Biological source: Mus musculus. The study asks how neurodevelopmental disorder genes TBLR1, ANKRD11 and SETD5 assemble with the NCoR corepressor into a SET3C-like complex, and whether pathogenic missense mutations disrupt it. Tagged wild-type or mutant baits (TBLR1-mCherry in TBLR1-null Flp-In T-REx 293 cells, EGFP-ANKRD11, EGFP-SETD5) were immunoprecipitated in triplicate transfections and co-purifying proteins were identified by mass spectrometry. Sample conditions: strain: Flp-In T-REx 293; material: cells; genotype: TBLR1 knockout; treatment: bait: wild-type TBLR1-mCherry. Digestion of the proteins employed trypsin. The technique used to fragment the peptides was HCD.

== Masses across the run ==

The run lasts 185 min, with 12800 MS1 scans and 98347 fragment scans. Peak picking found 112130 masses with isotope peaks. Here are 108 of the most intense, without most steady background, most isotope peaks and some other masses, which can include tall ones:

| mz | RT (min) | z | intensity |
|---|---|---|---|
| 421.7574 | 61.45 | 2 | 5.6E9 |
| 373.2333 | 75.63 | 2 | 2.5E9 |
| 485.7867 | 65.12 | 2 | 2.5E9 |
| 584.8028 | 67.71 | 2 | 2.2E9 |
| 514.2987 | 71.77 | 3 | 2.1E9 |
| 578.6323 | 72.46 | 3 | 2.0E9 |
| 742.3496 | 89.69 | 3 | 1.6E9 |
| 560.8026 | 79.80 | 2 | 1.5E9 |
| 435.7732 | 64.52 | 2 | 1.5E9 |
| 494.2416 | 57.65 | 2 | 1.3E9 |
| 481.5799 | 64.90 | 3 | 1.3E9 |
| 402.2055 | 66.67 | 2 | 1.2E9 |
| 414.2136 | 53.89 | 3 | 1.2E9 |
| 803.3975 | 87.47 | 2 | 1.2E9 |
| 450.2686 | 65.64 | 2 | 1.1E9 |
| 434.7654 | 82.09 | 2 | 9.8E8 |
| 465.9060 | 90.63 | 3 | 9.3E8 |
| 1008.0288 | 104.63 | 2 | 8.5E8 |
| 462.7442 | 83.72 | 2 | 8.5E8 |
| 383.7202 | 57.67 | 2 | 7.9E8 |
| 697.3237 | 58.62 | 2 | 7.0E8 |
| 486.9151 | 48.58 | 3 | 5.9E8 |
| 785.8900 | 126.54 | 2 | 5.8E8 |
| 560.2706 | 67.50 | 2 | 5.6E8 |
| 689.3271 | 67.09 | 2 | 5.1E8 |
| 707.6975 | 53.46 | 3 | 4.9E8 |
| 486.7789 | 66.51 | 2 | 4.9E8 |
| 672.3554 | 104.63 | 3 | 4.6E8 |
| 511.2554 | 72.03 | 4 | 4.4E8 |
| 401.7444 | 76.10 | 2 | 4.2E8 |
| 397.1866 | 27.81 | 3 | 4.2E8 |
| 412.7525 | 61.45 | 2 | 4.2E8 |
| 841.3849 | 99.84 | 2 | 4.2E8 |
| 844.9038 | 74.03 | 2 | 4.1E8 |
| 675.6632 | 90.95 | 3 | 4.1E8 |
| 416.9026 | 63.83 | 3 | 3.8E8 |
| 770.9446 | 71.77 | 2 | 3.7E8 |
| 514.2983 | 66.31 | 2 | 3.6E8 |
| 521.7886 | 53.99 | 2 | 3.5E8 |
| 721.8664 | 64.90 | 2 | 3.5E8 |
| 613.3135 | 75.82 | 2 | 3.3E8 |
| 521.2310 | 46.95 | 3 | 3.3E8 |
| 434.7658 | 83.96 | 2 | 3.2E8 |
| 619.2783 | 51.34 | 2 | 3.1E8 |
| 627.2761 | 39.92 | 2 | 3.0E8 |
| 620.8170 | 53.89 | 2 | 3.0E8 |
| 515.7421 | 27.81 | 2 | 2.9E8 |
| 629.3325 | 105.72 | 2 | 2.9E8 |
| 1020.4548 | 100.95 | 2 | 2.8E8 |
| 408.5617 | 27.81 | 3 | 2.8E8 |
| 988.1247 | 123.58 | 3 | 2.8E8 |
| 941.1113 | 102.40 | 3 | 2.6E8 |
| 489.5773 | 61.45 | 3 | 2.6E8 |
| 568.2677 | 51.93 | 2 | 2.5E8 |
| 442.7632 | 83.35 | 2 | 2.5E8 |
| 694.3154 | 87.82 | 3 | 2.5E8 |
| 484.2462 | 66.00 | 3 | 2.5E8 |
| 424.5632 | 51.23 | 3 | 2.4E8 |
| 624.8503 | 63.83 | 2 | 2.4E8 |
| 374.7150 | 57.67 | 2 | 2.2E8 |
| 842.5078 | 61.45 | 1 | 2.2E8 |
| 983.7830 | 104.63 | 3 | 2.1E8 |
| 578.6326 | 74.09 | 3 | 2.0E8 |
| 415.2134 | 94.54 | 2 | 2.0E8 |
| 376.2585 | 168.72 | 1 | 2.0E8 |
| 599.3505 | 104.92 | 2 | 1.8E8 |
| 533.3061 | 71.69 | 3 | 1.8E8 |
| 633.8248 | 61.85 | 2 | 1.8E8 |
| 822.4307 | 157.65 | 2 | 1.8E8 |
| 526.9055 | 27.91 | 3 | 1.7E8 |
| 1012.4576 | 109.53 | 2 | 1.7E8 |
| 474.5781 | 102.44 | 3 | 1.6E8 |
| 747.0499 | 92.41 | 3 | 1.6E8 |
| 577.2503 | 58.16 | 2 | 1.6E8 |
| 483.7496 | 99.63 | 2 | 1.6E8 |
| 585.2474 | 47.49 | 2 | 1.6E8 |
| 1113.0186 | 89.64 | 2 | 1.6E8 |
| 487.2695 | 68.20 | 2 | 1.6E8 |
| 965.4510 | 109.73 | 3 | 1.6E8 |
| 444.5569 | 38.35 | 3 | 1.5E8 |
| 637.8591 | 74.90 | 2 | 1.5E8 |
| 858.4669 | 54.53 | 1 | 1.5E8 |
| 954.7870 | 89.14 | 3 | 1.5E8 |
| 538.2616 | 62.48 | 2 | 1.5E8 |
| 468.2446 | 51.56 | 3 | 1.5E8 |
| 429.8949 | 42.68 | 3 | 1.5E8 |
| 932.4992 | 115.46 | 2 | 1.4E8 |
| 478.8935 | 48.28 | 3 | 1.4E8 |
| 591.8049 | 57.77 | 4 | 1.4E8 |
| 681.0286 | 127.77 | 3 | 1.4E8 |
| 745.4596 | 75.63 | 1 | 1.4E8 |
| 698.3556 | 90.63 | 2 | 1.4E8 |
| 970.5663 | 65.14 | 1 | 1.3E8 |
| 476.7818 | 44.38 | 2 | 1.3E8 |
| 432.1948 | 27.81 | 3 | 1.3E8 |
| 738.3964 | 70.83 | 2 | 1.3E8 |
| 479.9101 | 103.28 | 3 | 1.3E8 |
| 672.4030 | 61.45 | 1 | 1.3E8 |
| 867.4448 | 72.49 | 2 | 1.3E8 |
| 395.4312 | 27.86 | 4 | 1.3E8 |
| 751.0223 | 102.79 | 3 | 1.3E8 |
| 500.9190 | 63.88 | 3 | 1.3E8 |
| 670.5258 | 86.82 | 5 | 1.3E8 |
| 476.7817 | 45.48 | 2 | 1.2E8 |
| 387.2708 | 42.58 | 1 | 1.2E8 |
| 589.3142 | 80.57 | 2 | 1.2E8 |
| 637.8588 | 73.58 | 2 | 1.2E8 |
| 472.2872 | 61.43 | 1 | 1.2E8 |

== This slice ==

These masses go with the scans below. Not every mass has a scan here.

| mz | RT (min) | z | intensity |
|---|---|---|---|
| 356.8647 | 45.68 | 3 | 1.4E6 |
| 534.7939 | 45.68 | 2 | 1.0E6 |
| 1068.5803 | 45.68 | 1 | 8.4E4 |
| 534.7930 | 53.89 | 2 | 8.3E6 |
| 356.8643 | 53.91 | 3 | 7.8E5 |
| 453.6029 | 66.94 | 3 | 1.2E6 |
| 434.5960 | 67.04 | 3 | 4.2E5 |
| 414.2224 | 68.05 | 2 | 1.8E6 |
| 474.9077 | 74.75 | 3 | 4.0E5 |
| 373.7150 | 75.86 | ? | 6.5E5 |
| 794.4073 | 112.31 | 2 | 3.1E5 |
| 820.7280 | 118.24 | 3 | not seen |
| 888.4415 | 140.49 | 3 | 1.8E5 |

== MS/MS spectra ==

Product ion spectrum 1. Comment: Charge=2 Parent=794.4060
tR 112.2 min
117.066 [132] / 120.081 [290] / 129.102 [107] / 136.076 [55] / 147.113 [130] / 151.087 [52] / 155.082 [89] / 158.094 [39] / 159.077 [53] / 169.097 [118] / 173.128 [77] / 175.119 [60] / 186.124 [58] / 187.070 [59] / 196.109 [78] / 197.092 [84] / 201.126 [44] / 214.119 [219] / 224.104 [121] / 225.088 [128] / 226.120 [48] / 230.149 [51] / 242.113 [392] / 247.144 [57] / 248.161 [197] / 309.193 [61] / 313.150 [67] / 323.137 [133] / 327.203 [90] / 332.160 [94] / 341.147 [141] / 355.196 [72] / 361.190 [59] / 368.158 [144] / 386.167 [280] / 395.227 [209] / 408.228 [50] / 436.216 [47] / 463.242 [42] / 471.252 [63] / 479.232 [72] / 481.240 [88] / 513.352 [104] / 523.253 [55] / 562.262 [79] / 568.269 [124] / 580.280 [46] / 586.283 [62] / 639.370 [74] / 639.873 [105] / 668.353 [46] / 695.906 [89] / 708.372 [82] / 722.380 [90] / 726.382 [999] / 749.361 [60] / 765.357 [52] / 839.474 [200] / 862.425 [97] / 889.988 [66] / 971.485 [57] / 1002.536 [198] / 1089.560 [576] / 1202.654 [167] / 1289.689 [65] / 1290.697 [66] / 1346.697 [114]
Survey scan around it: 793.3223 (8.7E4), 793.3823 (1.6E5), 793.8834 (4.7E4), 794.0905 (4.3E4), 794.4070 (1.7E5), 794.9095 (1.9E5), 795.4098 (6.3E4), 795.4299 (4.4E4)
ID: (+57.02)-SPGSISYLPSFFTK, 85% or something unlisted, 15%
What each peak is: 117.07 a1, 120.08 imm F, 129.10 y1-H2O, 136.08 imm Y, 147.11 y1, 155.08 internal PG, 214.12 a2, 224.10 b2-H2O, 230.15 y2-H2O, 242.11 b2, 248.16 y2, 332.16 internal PSF, 355.20 internal PGSI, 368.16 b4-H2O, 386.17 b4, 395.23 y3, 479.23 internal PSFF, 481.24 b5-H2O, 568.27 b6-H2O, 580.28 internal PSFFT, 586.28 b6, 708.37 y6-H2O, 722.38 y13(2+), 726.38 y6, 839.47 y7, 862.43 b8, 1002.54 y8, 1089.56 y9, 1202.65 y10, 1289.69 y11, 1290.70 y11+i, 1346.70 y12

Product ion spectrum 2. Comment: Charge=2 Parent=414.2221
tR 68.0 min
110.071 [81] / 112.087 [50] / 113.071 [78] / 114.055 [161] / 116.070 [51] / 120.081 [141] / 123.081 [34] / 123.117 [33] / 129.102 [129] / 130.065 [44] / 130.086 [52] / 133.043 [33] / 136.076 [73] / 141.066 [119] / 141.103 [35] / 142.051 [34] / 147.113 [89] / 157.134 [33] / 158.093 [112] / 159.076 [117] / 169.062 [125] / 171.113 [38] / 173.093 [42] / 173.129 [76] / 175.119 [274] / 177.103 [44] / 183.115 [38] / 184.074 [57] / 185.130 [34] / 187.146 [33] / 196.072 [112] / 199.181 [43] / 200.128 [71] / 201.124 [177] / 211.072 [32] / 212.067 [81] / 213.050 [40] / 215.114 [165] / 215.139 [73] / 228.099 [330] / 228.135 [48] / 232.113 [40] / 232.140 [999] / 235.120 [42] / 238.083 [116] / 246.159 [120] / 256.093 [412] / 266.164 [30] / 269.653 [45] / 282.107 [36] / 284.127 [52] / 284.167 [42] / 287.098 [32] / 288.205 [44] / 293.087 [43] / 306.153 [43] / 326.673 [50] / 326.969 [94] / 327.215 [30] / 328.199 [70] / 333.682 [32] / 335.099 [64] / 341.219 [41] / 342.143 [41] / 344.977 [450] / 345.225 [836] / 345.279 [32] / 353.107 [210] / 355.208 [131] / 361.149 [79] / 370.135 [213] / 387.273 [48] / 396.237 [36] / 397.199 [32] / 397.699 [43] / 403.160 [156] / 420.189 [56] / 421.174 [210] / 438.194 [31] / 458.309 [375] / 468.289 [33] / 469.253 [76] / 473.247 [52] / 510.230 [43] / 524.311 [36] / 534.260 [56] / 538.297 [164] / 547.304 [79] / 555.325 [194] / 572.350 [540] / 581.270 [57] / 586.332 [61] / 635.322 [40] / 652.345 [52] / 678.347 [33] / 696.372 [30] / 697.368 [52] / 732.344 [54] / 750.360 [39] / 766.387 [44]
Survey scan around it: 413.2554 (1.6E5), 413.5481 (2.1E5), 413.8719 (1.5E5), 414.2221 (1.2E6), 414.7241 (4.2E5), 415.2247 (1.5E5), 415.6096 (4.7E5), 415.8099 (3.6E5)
ID: (+26.02)-DNNLLGR, 85% or something unlisted, 15%
What each peak is: 112.09 imm R-NH3, 114.06 a1, 142.05 b1, 158.09 y1-NH3, 171.11 internal LG, 175.12 y1, 215.11 y2-NH3, 228.10 a2, 228.14 internal NL, 232.14 y2, 238.08 b2-H2O, 256.09 b2, 327.22 y3-H2O, 328.20 y3-NH3, 341.22 internal NLL, 342.14 a3, 345.23 y3, 353.11 b3-NH3, 370.14 b3, 458.31 y4, 555.33 y5-NH3, 572.35 y5

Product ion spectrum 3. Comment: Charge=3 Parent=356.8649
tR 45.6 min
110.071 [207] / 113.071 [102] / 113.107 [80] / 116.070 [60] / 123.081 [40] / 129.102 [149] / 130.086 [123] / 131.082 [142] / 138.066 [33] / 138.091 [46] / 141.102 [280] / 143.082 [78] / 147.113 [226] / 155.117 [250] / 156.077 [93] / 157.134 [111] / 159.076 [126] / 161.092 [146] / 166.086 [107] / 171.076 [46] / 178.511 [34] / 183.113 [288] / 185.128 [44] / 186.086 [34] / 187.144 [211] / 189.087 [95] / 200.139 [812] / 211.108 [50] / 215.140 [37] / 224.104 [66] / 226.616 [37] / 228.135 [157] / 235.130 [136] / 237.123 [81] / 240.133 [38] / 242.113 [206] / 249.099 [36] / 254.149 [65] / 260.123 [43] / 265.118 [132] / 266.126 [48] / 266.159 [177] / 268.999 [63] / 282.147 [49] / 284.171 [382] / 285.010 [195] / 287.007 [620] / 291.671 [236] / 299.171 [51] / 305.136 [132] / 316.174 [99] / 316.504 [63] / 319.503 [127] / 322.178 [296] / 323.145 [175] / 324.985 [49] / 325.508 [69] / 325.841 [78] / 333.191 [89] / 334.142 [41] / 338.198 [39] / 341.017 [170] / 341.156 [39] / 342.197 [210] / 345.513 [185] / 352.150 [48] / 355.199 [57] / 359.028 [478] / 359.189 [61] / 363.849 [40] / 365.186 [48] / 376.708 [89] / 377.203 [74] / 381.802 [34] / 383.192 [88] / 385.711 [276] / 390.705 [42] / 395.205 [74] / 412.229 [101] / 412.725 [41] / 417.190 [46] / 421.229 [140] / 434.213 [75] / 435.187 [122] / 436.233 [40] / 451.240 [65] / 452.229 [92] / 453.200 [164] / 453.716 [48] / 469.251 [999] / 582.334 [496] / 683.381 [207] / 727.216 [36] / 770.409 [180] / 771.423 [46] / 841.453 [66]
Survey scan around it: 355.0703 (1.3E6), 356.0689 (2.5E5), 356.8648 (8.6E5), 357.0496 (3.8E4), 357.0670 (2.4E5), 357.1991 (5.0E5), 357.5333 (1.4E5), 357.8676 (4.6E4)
ID: NLASTLGQHK, 99%
What each peak is: 110.07 imm H, 129.10 y1-H2O, 130.09 y1-NH3, 131.08 internal AS-CO, 147.11 y1, 157.13 internal LA-CO, 159.08 internal AS, 161.09 internal ST-CO, 171.08 internal ST-H2O, 185.13 internal LA, 186.09 internal GQ, 187.14 internal TL-CO, 189.09 internal ST, 200.14 a2, 211.11 b2-NH3, 215.14 internal TL, 226.62 y4-NH3(2+), 228.14 b2, 235.13 y4(2+), 242.11 internal AST-H2O, 260.12 internal AST, 266.13 internal QH, 266.16 y2-H2O, 282.15 b3-NH3, 284.17 y2, 291.67 y5(2+), 299.17 b3, 323.15 internal GQH, 333.19 y6-H2O(2+), 342.20 y6(2+), 359.19 internal STLG, 376.71 y7-H2O(2+), 385.71 y7(2+), 395.21 y3-NH3, 412.23 y3, 421.23 y8(2+), 451.24 y4-H2O, 452.23 y4-NH3, 469.25 y4, 582.33 y5, 683.38 y6, 770.41 y7, 841.45 y8

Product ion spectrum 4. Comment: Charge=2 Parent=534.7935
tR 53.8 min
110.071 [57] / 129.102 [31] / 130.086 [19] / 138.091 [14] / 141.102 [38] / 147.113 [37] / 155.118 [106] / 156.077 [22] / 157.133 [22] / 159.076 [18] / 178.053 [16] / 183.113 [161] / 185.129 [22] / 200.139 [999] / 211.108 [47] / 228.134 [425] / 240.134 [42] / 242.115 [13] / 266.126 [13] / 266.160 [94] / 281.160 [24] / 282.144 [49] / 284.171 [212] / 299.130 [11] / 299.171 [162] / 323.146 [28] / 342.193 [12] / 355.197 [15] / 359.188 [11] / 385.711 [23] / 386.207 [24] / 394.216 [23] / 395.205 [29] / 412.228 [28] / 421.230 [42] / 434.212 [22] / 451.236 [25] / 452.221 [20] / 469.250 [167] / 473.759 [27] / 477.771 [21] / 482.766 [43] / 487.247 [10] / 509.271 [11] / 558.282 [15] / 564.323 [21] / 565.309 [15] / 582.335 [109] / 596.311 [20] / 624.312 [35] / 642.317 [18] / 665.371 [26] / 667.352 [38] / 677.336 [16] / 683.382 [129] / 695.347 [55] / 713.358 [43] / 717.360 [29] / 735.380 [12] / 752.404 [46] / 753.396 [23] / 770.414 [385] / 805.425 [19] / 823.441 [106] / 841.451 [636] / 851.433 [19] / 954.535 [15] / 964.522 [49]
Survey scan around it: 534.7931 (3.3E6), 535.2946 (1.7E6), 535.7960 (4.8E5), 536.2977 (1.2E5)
The same neutral mass as scan 3, in a different charge state, but 8 min later. The peaks in common include that scan's y4, y5, y6, y6(2+), y7, y7(2+), y8 and y8(2+).
ID: NLASTLGQHK, 99%
What each peak is: 110.07 imm H, 129.10 y1-H2O, 130.09 y1-NH3, 147.11 y1, 157.13 internal LA-CO, 159.08 internal AS, 185.13 internal LA, 200.14 a2, 211.11 b2-NH3, 228.13 b2, 266.13 internal QH, 266.16 y2-H2O, 281.16 b3-H2O, 282.14 b3-NH3, 284.17 y2, 299.17 b3, 323.15 internal GQH, 342.19 y6(2+), 385.71 y7(2+), 386.21 b4, 394.22 y3-H2O, 395.21 y3-NH3, 412.23 y3, 421.23 y8(2+), 452.22 y4-NH3, 469.25 y4, 477.77 y9(2+), 487.25 b5, 565.31 y5-NH3, 582.34 y5, 665.37 y6-H2O, 683.38 y6, 752.40 y7-H2O, 770.41 y7, 823.44 y8-H2O, 841.45 y8, 954.54 y9

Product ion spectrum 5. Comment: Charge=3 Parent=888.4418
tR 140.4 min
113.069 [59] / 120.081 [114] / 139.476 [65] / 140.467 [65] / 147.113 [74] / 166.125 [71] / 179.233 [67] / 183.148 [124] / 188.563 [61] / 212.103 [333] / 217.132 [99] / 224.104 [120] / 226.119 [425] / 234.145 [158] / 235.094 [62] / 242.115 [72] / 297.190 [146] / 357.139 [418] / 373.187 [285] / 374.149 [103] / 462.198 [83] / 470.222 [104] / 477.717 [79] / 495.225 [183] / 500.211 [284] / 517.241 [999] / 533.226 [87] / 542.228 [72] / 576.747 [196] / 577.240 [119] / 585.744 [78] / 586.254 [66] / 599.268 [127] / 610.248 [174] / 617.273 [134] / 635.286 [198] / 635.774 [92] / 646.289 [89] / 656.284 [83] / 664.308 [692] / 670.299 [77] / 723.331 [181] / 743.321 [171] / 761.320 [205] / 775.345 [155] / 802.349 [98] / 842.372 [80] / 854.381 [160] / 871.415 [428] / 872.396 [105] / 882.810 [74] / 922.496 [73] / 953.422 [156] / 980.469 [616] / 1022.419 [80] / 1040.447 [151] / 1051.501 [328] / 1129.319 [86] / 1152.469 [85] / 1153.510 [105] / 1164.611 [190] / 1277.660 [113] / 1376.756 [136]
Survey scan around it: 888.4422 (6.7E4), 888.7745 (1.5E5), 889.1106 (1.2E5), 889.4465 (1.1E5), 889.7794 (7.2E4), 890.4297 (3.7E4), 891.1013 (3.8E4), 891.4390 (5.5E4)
ID: (+42.01)-AQDIEAGDGTTSVVIIAGSLLDSC(+57.02)TK, 90%
What each peak is: 147.11 y1, 224.10 b2-H2O, 242.12 b2, 357.14 b3, 470.22 b4, 495.23 y4, 599.27 b5, 610.25 y5, 670.30 b6, 723.33 y6, 980.47 y9, 1051.50 y10, 1164.61 y11, 1277.66 y12, 1376.76 y13

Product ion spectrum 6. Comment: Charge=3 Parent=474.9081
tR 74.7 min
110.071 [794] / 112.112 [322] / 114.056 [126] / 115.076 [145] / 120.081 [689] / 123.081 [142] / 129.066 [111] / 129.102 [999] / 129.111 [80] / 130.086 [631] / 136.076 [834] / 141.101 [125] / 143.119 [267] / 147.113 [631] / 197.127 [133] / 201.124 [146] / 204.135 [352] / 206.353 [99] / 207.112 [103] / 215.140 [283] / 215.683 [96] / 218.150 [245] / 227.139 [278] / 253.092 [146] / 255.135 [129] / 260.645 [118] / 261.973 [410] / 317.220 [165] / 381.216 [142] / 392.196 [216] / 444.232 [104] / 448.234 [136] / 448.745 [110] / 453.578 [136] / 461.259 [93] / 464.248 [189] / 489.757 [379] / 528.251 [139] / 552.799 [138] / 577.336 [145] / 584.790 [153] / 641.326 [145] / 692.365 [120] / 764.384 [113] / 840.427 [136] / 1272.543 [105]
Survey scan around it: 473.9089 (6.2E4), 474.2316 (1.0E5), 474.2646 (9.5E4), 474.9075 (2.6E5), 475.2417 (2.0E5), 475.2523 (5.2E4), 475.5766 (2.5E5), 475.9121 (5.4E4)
ID: (+26.02)-LDHKFDLM(+15.99)YAK, 85% or something unlisted, 15%
What each peak is: 110.07 imm H, 112.11 a1, 120.08 imm F, 129.10 y1-H2O, 130.09 y1-NH3, 136.08 imm Y, 147.11 y1, 201.12 y2-NH3, 218.15 y2, 227.14 a2, 253.09 internal DH, 255.14 b2, 260.65 b4(2+), 381.22 y3, 392.20 b3, 448.23 b7(2+), 453.58 precursor-CH4SO(3+), 464.25 y4-CH4SO, 528.25 y4, 552.80 y9-CH4SO(2+), 577.34 y5-CH4SO, 584.79 y9(2+), 641.33 y5, 692.37 y6-CH4SO, 764.38 b6-H2O

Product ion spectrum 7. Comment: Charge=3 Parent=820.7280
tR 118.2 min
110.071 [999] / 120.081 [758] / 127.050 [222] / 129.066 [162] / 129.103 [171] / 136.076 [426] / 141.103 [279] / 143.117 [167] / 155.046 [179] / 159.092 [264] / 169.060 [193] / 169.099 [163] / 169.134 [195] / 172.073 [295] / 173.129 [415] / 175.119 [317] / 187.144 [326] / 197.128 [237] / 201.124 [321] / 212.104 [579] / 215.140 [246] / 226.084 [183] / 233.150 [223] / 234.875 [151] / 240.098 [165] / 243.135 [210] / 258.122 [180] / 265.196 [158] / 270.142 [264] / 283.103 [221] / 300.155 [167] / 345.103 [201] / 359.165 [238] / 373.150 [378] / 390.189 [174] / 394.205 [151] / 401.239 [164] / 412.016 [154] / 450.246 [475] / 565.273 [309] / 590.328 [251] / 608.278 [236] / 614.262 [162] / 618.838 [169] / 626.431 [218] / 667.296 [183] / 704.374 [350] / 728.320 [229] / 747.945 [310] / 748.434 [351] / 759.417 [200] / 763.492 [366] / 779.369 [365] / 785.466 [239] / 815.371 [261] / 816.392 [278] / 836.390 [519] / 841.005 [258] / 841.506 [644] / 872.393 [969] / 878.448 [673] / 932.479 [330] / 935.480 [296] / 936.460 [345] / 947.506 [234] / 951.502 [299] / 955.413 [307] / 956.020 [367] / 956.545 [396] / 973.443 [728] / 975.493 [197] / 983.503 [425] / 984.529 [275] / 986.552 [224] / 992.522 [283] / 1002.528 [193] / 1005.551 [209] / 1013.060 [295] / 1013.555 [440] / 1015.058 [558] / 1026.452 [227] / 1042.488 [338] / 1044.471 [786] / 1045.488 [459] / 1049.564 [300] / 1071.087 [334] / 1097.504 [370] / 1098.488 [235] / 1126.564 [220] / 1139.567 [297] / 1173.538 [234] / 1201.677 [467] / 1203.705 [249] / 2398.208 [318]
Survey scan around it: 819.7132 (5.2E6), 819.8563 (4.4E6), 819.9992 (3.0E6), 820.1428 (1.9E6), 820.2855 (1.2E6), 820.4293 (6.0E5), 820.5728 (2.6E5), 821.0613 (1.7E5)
ID: VTSLDWNSEGTLLATGSYDGFAR, 99%
What each peak is: 120.08 imm F, 136.08 imm Y, 159.09 imm W, 173.13 a2, 175.12 y1, 201.12 b2, 270.14 b3-H2O, 401.24 b4, 450.25 y4, 565.27 y5, 815.37 y7, 816.39 b7, 872.39 y8, 973.44 y9, 1026.45 y10-H2O, 1044.47 y10

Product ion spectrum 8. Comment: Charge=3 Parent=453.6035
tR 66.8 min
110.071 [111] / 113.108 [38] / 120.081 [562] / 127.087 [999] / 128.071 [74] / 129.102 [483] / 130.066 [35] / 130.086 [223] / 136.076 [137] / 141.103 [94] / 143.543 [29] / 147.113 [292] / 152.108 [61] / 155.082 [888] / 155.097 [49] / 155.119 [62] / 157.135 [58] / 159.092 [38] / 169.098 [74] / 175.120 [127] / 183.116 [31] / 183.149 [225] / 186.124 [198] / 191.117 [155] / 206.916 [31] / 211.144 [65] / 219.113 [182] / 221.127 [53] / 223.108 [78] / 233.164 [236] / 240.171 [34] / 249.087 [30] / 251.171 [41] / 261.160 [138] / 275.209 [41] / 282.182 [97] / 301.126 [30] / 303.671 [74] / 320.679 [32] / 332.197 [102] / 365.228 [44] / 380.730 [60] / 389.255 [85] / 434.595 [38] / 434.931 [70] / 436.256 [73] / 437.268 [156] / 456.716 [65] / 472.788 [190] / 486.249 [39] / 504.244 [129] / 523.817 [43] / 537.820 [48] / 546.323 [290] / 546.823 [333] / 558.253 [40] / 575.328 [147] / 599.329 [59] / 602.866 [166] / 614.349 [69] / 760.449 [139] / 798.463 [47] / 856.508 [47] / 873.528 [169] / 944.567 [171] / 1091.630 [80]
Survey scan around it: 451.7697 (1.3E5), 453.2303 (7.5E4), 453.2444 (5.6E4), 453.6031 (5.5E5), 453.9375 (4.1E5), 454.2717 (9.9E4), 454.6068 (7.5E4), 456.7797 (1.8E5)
ID: GPIFALK(+57.02)WNKK, 90%
What each peak is: 120.08 imm F, 127.09 a2, 129.10 y1-H2O, 130.09 y1-NH3, 147.11 y1, 155.08 b2, 159.09 imm W, 183.15 internal PI-CO, 191.12 internal FA-CO, 211.14 internal PI, 219.11 internal FA, 233.16 internal IF-CO, 240.17 a3, 261.16 internal IF, 275.21 y2, 332.20 internal IFA, 380.73 y5(2+), 389.26 y3, 434.60 y10(3+), 437.27 y6(2+), 472.79 y7(2+), 486.25 internal K(+57.02)WN, 546.32 y8(2+), 546.82 y8(2+)+i, 575.33 y4, 599.33 internal LK(+57.02)WN, 602.87 y9(2+), 760.45 y5, 856.51 y6-NH3, 873.53 y6, 944.57 y7, 1091.63 y8

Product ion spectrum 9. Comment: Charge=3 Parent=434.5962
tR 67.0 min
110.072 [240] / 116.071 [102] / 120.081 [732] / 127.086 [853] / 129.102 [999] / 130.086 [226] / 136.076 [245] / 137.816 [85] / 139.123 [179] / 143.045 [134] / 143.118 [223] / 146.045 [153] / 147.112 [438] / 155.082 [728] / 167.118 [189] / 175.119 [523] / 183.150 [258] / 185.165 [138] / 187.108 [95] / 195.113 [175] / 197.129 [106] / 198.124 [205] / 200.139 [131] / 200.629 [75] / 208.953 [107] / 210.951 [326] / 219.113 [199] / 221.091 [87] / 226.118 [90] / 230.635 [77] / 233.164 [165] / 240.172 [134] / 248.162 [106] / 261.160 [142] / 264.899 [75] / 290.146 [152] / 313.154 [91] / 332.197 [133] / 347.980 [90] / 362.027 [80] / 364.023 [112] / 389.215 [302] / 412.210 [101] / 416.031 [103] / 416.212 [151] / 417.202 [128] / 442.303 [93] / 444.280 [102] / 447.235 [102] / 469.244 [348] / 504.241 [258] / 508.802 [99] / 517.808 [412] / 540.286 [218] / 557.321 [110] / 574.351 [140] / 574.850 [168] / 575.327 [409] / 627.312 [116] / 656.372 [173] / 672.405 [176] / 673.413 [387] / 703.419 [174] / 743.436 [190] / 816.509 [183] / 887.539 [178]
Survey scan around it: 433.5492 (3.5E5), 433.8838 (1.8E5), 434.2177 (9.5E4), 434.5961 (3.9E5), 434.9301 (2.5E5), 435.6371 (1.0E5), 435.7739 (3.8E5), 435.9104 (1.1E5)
Against scan 8, this peptide measures about 57.02 Da lighter. Shared peaks include that scan's b2, y1 and y4. Moved by the same mass, divided by the ion's charge: that scan's y5 to 703.42, y6 to 816.51, y7 to 887.54, y7(2+) to 444.28, y8(2+) to 517.81.
ID: GPIFALKWNKK, 99%
What each peak is: 120.08 imm F, 127.09 a2, 129.10 y1-H2O, 130.09 y1-NH3, 147.11 y1, 155.08 b2, 240.17 a3, 332.20 internal IFA, 444.28 y7(2+), 517.81 y8(2+), 557.32 y4-H2O, 574.35 y9(2+), 574.85 y9(2+)+i, 575.33 y4, 703.42 y5, 816.51 y6, 887.54 y7

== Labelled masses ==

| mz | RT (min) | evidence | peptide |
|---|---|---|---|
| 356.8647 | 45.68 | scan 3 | NLASTLGQHK |
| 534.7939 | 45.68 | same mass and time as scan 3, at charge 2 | NLASTLGQHK |
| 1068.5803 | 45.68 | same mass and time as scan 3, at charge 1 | NLASTLGQHK |
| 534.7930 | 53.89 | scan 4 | NLASTLGQHK |
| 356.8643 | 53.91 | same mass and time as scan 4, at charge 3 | NLASTLGQHK |
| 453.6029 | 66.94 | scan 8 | GPIFALK(+57.02)WNKK |
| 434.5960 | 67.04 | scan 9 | GPIFALKWNKK |
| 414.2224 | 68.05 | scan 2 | (+26.02)-DNNLLGR |
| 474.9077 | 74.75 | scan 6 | (+26.02)-LDHKFDLM(+15.99)YAK |
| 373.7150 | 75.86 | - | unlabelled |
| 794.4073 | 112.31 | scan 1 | (+57.02)-SPGSISYLPSFFTK |
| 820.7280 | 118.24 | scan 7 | VTSLDWNSEGTLLATGSYDGFAR |
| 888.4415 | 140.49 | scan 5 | (+42.01)-AQDIEAGDGTTSVVIIAGSLLDSC(+57.02)TK |